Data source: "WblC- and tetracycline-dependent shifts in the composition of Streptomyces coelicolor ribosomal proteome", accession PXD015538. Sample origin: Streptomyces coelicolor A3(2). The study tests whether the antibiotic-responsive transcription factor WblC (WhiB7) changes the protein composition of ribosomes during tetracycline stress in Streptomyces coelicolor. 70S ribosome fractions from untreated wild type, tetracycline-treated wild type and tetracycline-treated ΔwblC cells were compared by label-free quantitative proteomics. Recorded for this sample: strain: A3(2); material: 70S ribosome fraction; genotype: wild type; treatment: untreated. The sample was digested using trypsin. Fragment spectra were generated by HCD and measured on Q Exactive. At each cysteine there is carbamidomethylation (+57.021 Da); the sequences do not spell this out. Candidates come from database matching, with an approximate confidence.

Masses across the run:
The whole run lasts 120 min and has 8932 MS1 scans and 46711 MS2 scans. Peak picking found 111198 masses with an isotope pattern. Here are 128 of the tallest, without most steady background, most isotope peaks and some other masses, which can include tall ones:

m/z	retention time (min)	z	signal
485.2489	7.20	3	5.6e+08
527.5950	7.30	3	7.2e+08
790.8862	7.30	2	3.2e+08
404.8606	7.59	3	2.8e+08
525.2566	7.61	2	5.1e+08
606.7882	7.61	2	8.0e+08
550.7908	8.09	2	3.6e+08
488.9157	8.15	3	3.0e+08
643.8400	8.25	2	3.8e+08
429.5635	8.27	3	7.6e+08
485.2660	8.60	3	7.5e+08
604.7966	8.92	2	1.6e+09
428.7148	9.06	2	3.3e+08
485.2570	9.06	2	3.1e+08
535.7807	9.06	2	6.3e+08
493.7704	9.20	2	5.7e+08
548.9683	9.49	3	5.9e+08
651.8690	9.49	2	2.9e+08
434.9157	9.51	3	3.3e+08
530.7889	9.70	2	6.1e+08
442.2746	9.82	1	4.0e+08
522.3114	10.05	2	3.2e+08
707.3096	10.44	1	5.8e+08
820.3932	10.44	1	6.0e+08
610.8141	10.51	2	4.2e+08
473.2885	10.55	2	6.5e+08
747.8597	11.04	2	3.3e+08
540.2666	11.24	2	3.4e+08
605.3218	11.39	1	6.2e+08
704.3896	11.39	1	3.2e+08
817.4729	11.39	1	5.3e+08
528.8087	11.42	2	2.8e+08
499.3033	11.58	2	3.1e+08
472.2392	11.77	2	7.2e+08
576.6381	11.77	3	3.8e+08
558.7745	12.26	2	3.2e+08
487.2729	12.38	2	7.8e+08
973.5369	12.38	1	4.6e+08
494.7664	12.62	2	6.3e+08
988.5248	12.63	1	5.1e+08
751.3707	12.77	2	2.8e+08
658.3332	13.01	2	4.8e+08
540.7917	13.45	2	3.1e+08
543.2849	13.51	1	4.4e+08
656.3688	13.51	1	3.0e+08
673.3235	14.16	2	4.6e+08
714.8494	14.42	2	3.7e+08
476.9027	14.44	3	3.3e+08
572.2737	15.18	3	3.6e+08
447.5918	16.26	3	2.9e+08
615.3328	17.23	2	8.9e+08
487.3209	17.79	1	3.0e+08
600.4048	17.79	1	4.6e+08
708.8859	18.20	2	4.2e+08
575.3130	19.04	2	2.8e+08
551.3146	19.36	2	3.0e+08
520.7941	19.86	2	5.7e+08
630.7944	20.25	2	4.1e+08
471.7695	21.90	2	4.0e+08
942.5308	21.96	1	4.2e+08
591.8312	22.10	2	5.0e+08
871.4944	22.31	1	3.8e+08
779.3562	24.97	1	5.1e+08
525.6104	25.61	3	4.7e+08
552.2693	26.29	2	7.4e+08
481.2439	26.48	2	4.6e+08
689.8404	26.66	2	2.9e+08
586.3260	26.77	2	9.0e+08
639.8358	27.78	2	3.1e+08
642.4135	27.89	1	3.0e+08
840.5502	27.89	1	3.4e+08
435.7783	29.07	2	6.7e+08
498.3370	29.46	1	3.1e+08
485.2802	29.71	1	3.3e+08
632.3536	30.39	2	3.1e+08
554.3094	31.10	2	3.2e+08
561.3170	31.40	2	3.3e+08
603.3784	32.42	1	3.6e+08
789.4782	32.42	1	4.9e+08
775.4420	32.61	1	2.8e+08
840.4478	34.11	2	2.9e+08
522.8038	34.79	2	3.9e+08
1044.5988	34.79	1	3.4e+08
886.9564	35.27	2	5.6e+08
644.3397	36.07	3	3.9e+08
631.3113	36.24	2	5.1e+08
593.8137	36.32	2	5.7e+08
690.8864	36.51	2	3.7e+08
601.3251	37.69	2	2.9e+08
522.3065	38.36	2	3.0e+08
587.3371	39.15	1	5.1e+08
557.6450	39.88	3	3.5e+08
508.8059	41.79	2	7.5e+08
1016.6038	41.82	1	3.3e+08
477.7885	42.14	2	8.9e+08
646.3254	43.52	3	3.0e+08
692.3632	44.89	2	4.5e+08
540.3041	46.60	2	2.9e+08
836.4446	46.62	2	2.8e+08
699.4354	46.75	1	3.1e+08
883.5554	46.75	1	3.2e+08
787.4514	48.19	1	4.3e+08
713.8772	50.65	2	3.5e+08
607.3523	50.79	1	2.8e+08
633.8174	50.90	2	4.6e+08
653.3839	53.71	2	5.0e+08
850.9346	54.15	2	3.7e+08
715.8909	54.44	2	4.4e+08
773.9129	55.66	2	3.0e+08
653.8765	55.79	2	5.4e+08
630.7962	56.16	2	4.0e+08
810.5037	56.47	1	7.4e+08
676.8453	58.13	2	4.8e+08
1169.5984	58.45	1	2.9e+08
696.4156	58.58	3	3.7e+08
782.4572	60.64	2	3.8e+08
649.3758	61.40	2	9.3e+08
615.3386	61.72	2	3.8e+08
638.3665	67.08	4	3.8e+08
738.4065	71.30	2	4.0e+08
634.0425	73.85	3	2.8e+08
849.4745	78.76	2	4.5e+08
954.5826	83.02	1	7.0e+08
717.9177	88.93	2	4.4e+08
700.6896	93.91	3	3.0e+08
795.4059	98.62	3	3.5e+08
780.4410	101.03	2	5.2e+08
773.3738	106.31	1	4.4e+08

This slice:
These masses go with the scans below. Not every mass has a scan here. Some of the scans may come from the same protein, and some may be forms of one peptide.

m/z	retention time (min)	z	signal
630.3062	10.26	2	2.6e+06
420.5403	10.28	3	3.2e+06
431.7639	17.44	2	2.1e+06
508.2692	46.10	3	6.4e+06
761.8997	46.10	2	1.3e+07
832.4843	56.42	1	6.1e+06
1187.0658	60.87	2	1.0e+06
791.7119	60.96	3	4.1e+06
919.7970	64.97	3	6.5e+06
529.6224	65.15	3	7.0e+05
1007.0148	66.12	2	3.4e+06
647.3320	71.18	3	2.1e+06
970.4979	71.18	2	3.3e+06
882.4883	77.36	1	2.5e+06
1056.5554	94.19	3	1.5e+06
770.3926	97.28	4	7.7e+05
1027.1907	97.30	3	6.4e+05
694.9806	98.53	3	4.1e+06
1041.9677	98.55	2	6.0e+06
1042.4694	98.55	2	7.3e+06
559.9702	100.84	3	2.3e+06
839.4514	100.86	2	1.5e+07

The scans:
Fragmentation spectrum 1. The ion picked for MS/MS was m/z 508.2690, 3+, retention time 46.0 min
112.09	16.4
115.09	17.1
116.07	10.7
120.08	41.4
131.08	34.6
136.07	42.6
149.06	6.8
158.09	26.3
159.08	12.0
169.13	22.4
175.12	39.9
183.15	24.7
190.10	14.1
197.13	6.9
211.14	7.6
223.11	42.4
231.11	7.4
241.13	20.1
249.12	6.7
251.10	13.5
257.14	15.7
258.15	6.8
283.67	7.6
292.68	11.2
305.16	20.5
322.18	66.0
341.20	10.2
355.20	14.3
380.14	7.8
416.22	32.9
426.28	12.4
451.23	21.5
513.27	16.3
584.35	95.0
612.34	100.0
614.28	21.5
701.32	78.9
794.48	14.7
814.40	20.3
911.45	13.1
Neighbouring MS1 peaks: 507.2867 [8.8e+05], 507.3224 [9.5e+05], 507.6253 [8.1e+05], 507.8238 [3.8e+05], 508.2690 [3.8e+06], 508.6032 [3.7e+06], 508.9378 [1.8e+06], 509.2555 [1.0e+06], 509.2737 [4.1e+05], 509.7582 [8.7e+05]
Fragment assignments: 112.09 (Imm-R-17) | 120.08 (Imm-F) | 131.08 (a2) | 136.07 (Imm-Y) | 158.09 (y1-17) | 159.08 (b2) | 169.13 (int(PV-28)) | 175.12 (y1) | 183.15 (int(PL-28)) | 197.13 (int(PV)) | 211.14 (int(PL)) | 223.11 (int(SY-28)) | 251.10 (int(SY)) | 257.14 (b5(2+)) | 258.15 (int(TR)) | 305.16 (y2-17) | 322.18 (y2) | 355.20 (b7(2+)) | 380.14 (int(SYE)) | 416.22 (b4) | 451.23 (y3) | 513.27 (b5) | 584.35 (a6) | 612.34 (b6) | 614.28 (y4) | 701.32 (y5) | 814.40 (y6) | 911.45 (y7)
Putative IDs:
#1 SATRPVPLSYEFR | 0.99
Protein: Helicase (SCO1152, Q9KZJ3)

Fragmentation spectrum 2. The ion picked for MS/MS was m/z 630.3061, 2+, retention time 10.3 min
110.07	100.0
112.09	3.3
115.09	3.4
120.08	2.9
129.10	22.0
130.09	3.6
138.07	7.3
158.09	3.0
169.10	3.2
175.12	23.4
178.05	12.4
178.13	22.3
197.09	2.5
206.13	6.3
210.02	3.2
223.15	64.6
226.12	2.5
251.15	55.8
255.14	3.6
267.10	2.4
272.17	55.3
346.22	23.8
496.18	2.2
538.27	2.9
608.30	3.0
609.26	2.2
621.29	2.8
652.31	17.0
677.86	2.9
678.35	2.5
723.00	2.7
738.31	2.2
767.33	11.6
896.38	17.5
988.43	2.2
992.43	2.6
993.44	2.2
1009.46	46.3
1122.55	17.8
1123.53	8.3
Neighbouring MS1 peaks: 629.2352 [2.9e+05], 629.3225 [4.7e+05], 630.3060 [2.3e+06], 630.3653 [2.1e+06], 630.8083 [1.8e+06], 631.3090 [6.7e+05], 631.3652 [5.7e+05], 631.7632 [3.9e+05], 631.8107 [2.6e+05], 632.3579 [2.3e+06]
Fragment assignments: 110.07 (Imm-H) | 112.09 (Imm-R-17) | 158.09 (y1-17) | 175.12 (y1) | 223.15 (a2) | 251.15 (b2) | 255.14 (y2-17) | 267.10 (int(HE)) | 272.17 (y2) | 346.22 (b3-18) | 538.27 (y4) | 608.30 (b5) | 621.29 (precursor-18(2+)) | 652.31 (y5) | 767.33 (y6) | 896.38 (y7) | 988.43 (b8) | 992.43 (y8-17) | 1009.46 (y8) | 1122.55 (y9)
Putative IDs:
#1 HLLEDNHEPR | 0.99
Protein: Helicase (SCO1152, Q9KZJ3)

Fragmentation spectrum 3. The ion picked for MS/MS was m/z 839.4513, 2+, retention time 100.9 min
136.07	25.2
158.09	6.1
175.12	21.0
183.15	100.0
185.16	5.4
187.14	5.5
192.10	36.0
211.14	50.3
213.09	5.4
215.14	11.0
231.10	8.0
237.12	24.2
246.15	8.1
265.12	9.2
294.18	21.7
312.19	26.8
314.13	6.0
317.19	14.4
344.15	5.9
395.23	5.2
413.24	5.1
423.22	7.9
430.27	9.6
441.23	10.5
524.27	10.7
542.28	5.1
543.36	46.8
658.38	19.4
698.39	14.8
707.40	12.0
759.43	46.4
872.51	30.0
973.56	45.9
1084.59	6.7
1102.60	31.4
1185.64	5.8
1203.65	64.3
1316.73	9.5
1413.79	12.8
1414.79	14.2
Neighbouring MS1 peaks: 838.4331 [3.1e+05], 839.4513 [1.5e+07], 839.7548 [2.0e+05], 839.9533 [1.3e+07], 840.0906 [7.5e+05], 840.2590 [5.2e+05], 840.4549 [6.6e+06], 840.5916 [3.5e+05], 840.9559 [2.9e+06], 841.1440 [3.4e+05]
Fragment assignments: 136.07 (Imm-Y) | 158.09 (y1-17) | 175.12 (y1) | 183.15 (int(PL-28)) | 187.14 (int(LT-28)) | 211.14 (int(PL)) | 213.09 (int(TE-18)) | 215.14 (int(LT)) | 231.10 (int(TE)) | 237.12 (a2) | 246.15 (y2) | 265.12 (b2) | 294.18 (int(TPL-18)) | 312.19 (int(TPL)) | 317.19 (y3) | 344.15 (b3-18) | 430.27 (y4) | 441.23 (int(PLTE)) | 543.36 (y5) | 658.38 (y6) | 698.39 (y13-18(2+)) | 707.40 (y13(2+)) | 759.43 (y7) | 872.51 (y8) | 973.56 (y9) | 1084.59 (y10-18) | 1102.60 (y10) | 1185.64 (y11-18) | 1203.65 (y11) | 1316.73 (y12) | 1413.79 (y13) | 1414.79 (y13 13C)
Putative IDs:
#1 YTPLTETLTDLLAAR | 0.99
Protein: Helicase (SCO1152, Q9KZJ3)

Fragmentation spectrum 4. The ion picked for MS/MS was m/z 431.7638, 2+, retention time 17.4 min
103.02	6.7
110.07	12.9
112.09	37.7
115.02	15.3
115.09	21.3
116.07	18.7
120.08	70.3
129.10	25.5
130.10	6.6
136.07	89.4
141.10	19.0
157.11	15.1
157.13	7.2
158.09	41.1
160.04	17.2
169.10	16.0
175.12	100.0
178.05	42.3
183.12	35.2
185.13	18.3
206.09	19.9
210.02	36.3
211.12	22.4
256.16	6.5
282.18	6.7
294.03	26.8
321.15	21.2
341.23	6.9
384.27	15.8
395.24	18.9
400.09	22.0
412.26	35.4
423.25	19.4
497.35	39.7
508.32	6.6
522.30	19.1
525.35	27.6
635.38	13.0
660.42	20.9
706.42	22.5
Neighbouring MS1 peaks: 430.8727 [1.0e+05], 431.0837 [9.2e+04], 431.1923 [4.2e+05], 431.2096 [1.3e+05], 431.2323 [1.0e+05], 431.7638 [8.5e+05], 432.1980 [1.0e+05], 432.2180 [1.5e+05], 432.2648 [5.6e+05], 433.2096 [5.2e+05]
Fragment assignments: 112.09 (Imm-R-17) | 136.07 (Imm-Y) | 157.11 (y1-18) | 157.13 (int(AI-28)) | 158.09 (y1-17) | 175.12 (y1) | 185.13 (int(AI)) | 211.12 (b2-17) | 256.16 (int(AIA)) | 321.15 (y2-17) | 341.23 (b3) | 384.27 (a4) | 395.24 (b4-17) | 412.26 (b4) | 423.25 (precursor-17(2+)) | 497.35 (a5) | 508.32 (b5-17) | 522.30 (y4) | 525.35 (b5) | 635.38 (y5) | 706.42 (y6)
Putative IDs:
#1 RAIAIYR | 0.99
Protein: Helicase (SCO1152, Q9KZJ3)

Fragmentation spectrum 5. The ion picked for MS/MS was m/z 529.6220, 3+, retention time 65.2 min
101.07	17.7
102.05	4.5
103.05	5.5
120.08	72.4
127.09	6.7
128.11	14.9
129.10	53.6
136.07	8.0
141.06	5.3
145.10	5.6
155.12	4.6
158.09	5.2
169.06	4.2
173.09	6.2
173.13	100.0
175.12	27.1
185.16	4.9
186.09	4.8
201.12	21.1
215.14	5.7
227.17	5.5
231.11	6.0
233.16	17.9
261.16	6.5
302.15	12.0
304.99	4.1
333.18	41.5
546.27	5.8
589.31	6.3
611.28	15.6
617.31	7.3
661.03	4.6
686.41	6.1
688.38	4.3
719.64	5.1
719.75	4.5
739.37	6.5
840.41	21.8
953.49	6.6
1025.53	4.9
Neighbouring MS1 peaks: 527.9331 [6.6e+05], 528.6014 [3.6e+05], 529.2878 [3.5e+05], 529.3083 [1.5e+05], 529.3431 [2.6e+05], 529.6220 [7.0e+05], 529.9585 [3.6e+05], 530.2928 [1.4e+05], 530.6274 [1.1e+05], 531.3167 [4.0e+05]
Fragment assignments: 120.08 (Imm-F) | 136.07 (Imm-Y) | 145.10 (int(TA-28)) | 158.09 (y1-17) | 173.09 (int(TA)) | 173.13 (a2) | 175.12 (y1) | 201.12 (b2) | 215.14 (int(LT)) | 233.16 (int(LF-28)) | 261.16 (int(LF)) | 333.18 (y3) | 611.28 (y5) | 739.37 (y6) | 840.41 (y7) | 953.49 (y8)
Putative IDs:
#1 TVLFTALTKYDGTR selected as M+1 | 0.99
Protein: Helicase (SCO1152, Q9KZJ3)

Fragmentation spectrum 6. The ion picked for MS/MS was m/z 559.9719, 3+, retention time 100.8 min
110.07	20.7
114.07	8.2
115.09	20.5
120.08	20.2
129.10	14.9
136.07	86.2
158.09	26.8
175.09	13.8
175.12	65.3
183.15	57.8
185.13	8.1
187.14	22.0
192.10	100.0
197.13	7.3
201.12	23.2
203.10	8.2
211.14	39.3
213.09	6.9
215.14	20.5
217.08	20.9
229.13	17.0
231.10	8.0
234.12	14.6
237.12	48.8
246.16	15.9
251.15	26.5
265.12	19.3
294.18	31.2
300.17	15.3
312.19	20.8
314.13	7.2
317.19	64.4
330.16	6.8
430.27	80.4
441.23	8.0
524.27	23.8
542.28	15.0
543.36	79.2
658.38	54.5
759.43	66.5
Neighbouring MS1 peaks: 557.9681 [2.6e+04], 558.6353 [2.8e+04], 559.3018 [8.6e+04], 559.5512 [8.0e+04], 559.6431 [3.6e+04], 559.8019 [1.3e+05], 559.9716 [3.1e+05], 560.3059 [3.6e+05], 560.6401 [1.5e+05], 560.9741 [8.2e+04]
Same neutral mass as scan 3, at another charge and at about the same time. The peaks in common include scan 3's b2, y1, y2, y3, y4, y5, y6 and y7.
Fragment assignments: 136.07 (Imm-Y) | 158.09 (y1-17) | 175.12 (y1) | 183.15 (int(PL-28)) | 185.13 (int(LA)) | 187.14 (int(LT-28)) | 197.13 (int(LT-18)) | 203.10 (int(TE-28)) | 211.14 (int(PL)) | 213.09 (int(TE-18)) | 215.14 (int(LT)) | 217.08 (int(TD)) | 229.13 (y2-17) | 231.10 (int(TE)) | 237.12 (a2) | 246.16 (y2) | 265.12 (b2) | 294.18 (int(TPL-18)) | 300.17 (y3-17) | 312.19 (int(TPL)) | 317.19 (y3) | 330.16 (int(LTD)) | 430.27 (y4) | 441.23 (int(PLTE)) | 542.28 (int(PLTET)) | 543.36 (y5) | 658.38 (y6) | 759.43 (y7)
Putative IDs:
#1 YTPLTETLTDLLAAR | 0.99
Protein: Helicase (SCO1152, Q9KZJ3)

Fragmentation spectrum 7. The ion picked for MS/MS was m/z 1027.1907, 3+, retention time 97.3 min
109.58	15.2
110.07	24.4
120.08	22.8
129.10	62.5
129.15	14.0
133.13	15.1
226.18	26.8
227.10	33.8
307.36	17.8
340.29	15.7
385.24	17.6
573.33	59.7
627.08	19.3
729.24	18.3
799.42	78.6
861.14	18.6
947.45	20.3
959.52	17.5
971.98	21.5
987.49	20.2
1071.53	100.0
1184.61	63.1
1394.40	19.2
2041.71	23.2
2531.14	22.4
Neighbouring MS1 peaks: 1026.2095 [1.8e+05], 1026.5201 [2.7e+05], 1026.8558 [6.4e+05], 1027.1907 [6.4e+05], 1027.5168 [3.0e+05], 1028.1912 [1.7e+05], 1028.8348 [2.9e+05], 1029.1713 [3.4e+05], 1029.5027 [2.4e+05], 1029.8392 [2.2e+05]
Fragment assignments: 120.08 (Imm-F) | 227.10 (int(PE)) | 573.33 (y5) | 799.42 (y7) | 1071.53 (y10) | 1184.61 (y11)
Putative IDs:
#1 KAPEGFVAWSESTFDKLIGSQPEPLTSR selected as M+2 | 0.60
#2 something unlisted | 0.40
Protein: Helicase (SCO1152, Q9KZJ3), if the peptide is right

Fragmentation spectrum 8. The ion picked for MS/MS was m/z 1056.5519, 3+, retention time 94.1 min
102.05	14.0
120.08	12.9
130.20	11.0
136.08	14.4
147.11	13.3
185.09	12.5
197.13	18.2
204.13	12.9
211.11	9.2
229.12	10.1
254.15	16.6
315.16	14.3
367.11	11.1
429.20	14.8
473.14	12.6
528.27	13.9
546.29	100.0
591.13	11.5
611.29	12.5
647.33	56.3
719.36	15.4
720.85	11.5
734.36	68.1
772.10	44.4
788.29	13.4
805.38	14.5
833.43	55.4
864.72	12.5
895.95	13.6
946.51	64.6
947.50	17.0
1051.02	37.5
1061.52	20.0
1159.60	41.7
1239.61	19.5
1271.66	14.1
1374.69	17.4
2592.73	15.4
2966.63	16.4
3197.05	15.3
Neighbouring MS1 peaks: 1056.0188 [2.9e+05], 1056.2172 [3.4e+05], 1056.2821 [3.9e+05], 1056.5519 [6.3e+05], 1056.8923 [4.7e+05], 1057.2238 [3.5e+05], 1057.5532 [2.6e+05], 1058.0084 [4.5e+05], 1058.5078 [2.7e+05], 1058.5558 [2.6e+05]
Fragment assignments: 102.05 (Imm-E) | 136.08 (Imm-Y) | 147.11 (y1) | 204.13 (y2) | 211.11 (int(EV-18)) | 229.12 (int(EV)) | 254.15 (b3-18) | 315.16 (y7-18(2+)) | 528.27 (y6-18) | 546.29 (y6) | 611.29 (b11-18(2+)) | 647.33 (y7) | 734.36 (y8) | 833.43 (y9) | 946.51 (y10) | 1239.61 (b11)
Putative IDs:
#1 GLTLYPHQEEALIEVVSGANVIVSTPTGSGK selected as M+1 | 0.90
Protein: Helicase (SCO1152, Q9KZJ3)

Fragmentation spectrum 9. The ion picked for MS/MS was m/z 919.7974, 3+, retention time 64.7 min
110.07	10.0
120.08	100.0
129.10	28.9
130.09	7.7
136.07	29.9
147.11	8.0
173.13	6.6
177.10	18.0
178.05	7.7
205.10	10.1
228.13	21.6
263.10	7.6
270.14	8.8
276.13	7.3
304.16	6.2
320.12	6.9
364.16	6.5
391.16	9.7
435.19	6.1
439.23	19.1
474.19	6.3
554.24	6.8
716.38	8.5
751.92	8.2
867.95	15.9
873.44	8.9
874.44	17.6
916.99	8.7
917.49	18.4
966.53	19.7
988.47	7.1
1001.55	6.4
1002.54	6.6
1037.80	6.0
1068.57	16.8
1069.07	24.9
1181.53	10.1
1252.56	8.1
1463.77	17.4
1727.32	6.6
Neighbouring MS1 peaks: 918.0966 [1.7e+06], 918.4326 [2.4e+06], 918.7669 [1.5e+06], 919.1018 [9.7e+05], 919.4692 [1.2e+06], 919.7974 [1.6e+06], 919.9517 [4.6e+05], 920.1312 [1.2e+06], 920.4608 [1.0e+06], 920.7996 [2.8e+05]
Fragment assignments: 110.07 (Imm-H) | 120.08 (Imm-F) | 129.10 (y1-18) | 130.09 (y1-17) | 147.11 (y1) | 276.13 (b3) | 304.16 (int(GFV)) | 320.12 (int(GFD)) | 364.16 (int(PEH)) | 391.16 (b4) | 474.19 (b5-18) | 916.99 (y17(2+)) | 917.49 (y17(2+) 13C) | 966.53 (y18(2+)) | 1001.55 (y9) | 1068.57 (y20(2+)) | 1069.07 (y20(2+) 13C) | 1463.77 (y13)
Putative IDs:
#1 AGFDTEGFVVAQAPEHVVENEKALAK selected as M+1 | 0.90
Protein: Helicase (SCO1152, Q9KZJ3)

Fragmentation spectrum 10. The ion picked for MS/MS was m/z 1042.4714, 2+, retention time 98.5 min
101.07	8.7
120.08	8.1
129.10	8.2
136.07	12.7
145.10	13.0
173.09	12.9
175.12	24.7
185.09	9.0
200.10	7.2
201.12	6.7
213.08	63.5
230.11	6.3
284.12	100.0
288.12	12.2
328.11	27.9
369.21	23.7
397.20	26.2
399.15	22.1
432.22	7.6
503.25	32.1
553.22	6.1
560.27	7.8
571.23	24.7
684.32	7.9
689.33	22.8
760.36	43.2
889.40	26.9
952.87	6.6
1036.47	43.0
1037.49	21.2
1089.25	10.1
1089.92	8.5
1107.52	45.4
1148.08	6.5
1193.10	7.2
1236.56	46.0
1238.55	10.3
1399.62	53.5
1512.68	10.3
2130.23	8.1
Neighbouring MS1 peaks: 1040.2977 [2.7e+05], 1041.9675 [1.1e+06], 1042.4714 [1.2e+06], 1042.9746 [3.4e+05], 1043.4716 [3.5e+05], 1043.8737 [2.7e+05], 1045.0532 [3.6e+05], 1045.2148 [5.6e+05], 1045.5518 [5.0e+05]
Fragment assignments: 101.07 (Imm-Q) | 120.08 (Imm-F) | 136.07 (Imm-Y) | 145.10 (a2) | 173.09 (b2) | 175.12 (y1) | 185.09 (int(DP-28)) | 200.10 (int(AQ)) | 213.08 (int(DP)) | 284.12 (int(ADP)) | 288.12 (b3) | 328.11 (int(DPD)) | 397.20 (int(PDAL)) | 399.15 (int(ADPD)) | 432.22 (y3) | 503.25 (y4) | 553.22 (b6-18) | 560.27 (int(PDALY)) | 571.23 (b6) | 684.32 (b7) | 689.33 (y5) | 760.36 (y6) | 889.40 (y7) | 1036.47 (y8) | 1107.52 (y9) | 1236.56 (y10) | 1399.62 (y11) | 1512.68 (y12)
Putative IDs:
#1 TADPDALYEAFEAWAQER selected as M+1 | 0.99
Protein: Helicase (SCO1152, Q9KZJ3)

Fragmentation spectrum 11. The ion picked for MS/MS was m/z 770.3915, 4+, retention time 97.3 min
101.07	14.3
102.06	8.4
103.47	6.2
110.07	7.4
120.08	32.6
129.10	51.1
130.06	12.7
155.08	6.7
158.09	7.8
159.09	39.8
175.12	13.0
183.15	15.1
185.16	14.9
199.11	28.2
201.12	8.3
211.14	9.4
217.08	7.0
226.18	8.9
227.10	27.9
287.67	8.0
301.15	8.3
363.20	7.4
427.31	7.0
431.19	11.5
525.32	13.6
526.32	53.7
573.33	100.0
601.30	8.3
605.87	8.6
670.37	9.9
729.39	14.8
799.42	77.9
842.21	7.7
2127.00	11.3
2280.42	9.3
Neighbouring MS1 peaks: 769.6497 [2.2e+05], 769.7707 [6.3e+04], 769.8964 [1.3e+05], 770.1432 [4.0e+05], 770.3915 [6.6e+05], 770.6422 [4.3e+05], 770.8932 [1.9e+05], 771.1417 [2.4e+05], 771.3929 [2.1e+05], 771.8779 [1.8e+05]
Fragment assignments: 101.07 (Imm-Q) | 102.06 (Imm-E) | 120.08 (Imm-F) | 158.09 (y1-17) | 159.09 (Imm-W) | 175.12 (y1) | 183.15 (int(PL-28)) | 199.11 (int(PE-28)) | 211.14 (int(PL)) | 217.08 (int(SE)) | 227.10 (int(PE)) | 363.20 (y3) | 431.19 (int(PEGF)) | 573.33 (y5) | 729.39 (b7) | 799.42 (y7)
Putative IDs:
#1 KAPEGFVAWSESTFDKLIGSQPEPLTSR selected as M+1 | 0.60
#2 something unlisted | 0.40
Protein: Helicase (SCO1152, Q9KZJ3), if the peptide is right

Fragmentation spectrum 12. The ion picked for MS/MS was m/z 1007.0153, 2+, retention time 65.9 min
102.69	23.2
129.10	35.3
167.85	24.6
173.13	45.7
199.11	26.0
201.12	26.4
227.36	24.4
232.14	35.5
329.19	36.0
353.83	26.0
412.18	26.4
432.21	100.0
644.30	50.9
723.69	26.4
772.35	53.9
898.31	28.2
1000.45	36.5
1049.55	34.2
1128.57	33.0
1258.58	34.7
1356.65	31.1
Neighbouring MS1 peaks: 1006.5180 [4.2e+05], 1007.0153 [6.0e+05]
Fragment assignments: 173.13 (a2) | 201.12 (b2) | 232.14 (y2) | 432.21 (y4) | 644.30 (y6) | 772.35 (y7) | 1000.45 (y9) | 1128.57 (y10) | 1356.65 (y12)
Putative IDs:
#1 SLLDGGIVEKLDQPDAEGR selected as M+1 | 0.90
Protein: Helicase (SCO1152, Q9KZJ3)

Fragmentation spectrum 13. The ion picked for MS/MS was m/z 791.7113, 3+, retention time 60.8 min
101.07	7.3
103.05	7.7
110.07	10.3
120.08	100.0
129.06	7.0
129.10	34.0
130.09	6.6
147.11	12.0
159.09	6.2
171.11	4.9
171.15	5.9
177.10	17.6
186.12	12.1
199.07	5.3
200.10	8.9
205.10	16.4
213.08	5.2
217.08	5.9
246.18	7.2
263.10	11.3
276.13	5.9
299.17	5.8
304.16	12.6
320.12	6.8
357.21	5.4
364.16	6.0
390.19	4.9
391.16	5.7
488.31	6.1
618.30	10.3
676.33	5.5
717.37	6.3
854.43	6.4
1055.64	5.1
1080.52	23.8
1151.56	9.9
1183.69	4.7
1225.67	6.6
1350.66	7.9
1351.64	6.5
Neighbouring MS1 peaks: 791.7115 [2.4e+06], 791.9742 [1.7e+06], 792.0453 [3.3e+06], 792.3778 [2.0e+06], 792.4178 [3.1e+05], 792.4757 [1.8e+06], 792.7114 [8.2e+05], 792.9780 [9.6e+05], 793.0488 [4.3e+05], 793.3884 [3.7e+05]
Fragment assignments: 101.07 (a2) | 110.07 (Imm-H) | 120.08 (Imm-F) | 129.06 (b2) | 129.10 (y1-18) | 130.09 (y1-17) | 147.11 (y1) | 171.11 (int(VA)) | 177.10 (int(GF-28)) | 199.07 (int(DT-18)) | 200.10 (int(AQ)) | 205.10 (int(GF)) | 217.08 (int(DT)) | 263.10 (int(FD)) | 276.13 (b3) | 299.17 (int(VAQ)) | 304.16 (int(GFV)) | 320.12 (int(GFD)) | 364.16 (int(PEH)) | 390.19 (y3) | 391.16 (b4) | 618.30 (y5) | 717.37 (y6) | 854.43 (y7) | 1080.52 (y9) | 1151.56 (y10) | 1350.66 (y12)
Putative IDs:
#1 AGFDTEGFVVAQAPEHVVENEK | 0.99
Protein: Helicase (SCO1152, Q9KZJ3)

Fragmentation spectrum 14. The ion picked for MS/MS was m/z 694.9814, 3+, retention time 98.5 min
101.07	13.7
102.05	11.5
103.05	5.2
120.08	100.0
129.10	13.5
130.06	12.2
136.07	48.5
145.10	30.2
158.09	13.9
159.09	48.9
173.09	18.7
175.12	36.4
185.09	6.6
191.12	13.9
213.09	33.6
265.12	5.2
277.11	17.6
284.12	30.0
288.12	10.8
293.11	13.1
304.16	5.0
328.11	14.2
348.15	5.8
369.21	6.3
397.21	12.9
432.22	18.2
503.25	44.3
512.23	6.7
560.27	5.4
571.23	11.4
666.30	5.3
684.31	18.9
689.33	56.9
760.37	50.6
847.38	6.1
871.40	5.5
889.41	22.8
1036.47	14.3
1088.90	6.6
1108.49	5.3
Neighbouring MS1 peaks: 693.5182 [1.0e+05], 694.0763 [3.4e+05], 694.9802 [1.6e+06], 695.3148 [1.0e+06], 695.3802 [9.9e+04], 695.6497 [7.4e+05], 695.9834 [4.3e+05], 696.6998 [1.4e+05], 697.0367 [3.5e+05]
Fragment assignments: 101.07 (Imm-Q) | 102.05 (Imm-E) | 120.08 (Imm-F) | 136.07 (Imm-Y) | 145.10 (a2) | 158.09 (y1-17) | 159.09 (Imm-W) | 173.09 (b2) | 175.12 (y1) | 185.09 (int(DP-28)) | 213.09 (int(DP)) | 265.12 (int(YE-28)) | 277.11 (int(FE)) | 284.12 (int(ADP)) | 288.12 (b3) | 293.11 (int(YE)) | 304.16 (y2) | 328.11 (int(DPD)) | 348.15 (int(EAF)) | 397.21 (int(PDAL)) | 432.22 (y3) | 503.25 (y4) | 571.23 (b6) | 666.30 (b7-18) | 684.31 (b7) | 689.33 (y5) | 760.37 (y6) | 847.38 (b8) | 871.40 (y7-18) | 889.41 (y7) | 1036.47 (y8)
Putative IDs:
#1 TADPDALYEAFEAWAQER | 0.99
Protein: Helicase (SCO1152, Q9KZJ3)

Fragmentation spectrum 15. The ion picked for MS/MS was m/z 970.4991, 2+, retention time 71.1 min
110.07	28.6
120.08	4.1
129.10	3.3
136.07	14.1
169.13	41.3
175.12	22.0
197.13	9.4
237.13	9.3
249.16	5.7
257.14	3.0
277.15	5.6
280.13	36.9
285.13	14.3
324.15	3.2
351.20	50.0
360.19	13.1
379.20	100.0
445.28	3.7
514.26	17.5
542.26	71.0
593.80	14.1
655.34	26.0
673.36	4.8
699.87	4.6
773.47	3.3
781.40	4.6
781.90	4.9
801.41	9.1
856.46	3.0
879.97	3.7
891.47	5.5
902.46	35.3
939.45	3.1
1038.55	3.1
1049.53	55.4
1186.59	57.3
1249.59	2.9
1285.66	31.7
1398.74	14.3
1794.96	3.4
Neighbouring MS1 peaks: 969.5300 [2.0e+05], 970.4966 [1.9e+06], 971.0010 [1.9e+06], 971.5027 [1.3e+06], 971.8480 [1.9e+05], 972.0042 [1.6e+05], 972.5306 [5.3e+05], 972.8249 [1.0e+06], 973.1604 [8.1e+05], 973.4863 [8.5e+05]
Fragment assignments: 110.07 (Imm-H) | 120.08 (Imm-F) | 136.07 (Imm-Y) | 169.13 (int(PV-28)) | 175.12 (y1) | 197.13 (int(PV)) | 237.13 (int(VH)) | 249.16 (int(YI-28)) | 257.14 (int(HF-28)) | 277.15 (int(YI)) | 280.13 (b3) | 285.13 (int(HF)) | 351.20 (a4) | 360.19 (int(PVY)) | 379.20 (b4) | 514.26 (a5) | 542.26 (b5) | 593.80 (y10(2+)) | 655.34 (b6) | 673.36 (y6) | 699.87 (y12(2+)) | 781.40 (y13(2+)) | 781.90 (y13(2+) 13C) | 801.41 (y7) | 891.47 (b8) | 902.46 (y8) | 1049.53 (y9) | 1186.59 (y10) | 1285.66 (y11) | 1398.74 (y12)
Putative IDs:
#1 (-17.03)-QAPVYIVHFTQAQAVER | 0.99
Protein: Helicase (SCO1152, Q9KZJ3)

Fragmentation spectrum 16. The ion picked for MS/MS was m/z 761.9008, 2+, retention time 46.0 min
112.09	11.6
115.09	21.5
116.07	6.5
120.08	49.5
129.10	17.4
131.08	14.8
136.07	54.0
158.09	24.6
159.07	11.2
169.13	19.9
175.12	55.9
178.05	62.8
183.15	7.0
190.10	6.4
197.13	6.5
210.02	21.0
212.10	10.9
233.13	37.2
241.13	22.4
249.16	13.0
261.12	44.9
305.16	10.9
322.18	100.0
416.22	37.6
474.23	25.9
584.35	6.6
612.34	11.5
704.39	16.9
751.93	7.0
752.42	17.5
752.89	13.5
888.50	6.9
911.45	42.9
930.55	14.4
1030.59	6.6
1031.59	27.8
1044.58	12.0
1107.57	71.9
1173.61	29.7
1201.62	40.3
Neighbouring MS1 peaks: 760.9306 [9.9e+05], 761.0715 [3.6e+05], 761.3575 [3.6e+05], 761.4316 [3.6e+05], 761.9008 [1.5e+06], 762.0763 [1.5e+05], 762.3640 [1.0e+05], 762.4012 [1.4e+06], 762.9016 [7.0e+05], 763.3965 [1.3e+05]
The same neutral mass as scan 1, at another charge and at about the same time. Shared peaks include scan 1's b2, b4, b6, y1, y2 and y7.
Fragment assignments: 112.09 (Imm-R-17) | 120.08 (Imm-F) | 131.08 (a2) | 136.07 (Imm-Y) | 158.09 (y1-17) | 159.07 (b2) | 169.13 (int(PV-28)) | 175.12 (y1) | 197.13 (int(PV)) | 305.16 (y2-17) | 322.18 (y2) | 416.22 (b4) | 584.35 (a6) | 612.34 (b6) | 752.89 (precursor-18(2+)) | 911.45 (y7) | 1107.57 (y9) | 1173.61 (a11) | 1201.62 (b11)
Putative IDs:
#1 SATRPVPLSYEFR | 0.90
Protein: Helicase (SCO1152, Q9KZJ3)

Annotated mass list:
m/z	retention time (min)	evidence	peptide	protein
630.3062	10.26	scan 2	HLLEDNHEPR	Helicase (Q9KZJ3)
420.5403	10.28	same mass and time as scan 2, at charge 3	HLLEDNHEPR	Helicase (Q9KZJ3)
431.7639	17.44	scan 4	RAIAIYR	Helicase (Q9KZJ3)
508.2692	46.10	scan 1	SATRPVPLSYEFR	Helicase (Q9KZJ3)
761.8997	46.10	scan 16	SATRPVPLSYEFR	Helicase (Q9KZJ3)
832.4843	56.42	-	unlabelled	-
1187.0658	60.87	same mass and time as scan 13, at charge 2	AGFDTEGFVVAQAPEHVVENEK	Helicase (Q9KZJ3)
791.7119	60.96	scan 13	AGFDTEGFVVAQAPEHVVENEK	Helicase (Q9KZJ3)
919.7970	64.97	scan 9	AGFDTEGFVVAQAPEHVVENEKALAK selected as M+1	Helicase (Q9KZJ3)
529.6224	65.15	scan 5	TVLFTALTKYDGTR selected as M+1	Helicase (Q9KZJ3)
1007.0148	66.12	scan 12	SLLDGGIVEKLDQPDAEGR selected as M+1	Helicase (Q9KZJ3)
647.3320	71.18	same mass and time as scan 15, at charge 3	(-17.03)-QAPVYIVHFTQAQAVER	Helicase (Q9KZJ3)
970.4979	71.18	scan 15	(-17.03)-QAPVYIVHFTQAQAVER	Helicase (Q9KZJ3)
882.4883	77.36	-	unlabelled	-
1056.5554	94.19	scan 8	GLTLYPHQEEALIEVVSGANVIVSTPTGSGK selected as M+1	Helicase (Q9KZJ3)
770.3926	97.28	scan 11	KAPEGFVAWSESTFDKLIGSQPEPLTSR selected as M+1 (uncertain)	Helicase (Q9KZJ3), if the peptide is right
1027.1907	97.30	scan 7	KAPEGFVAWSESTFDKLIGSQPEPLTSR selected as M+2 (uncertain)	Helicase (Q9KZJ3), if the peptide is right
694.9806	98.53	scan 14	TADPDALYEAFEAWAQER	Helicase (Q9KZJ3)
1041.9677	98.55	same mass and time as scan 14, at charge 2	TADPDALYEAFEAWAQER	Helicase (Q9KZJ3)
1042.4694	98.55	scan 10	TADPDALYEAFEAWAQER selected as M+1	Helicase (Q9KZJ3)
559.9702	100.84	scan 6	YTPLTETLTDLLAAR	Helicase (Q9KZJ3)
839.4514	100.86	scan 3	YTPLTETLTDLLAAR	Helicase (Q9KZJ3)

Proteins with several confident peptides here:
- Scans 1, 2, 3, 4, 5, 6, 8, 9, 10, 12, 13, 14, 15 and 16: 11 peptides of Helicase (SCO1152, Q9KZJ3). These scans cover residues 27-75, 217-261, 347-360, 379-404, 470-479 and 488-513 of its 854 residues. Scans 7 and 11 may belong here too.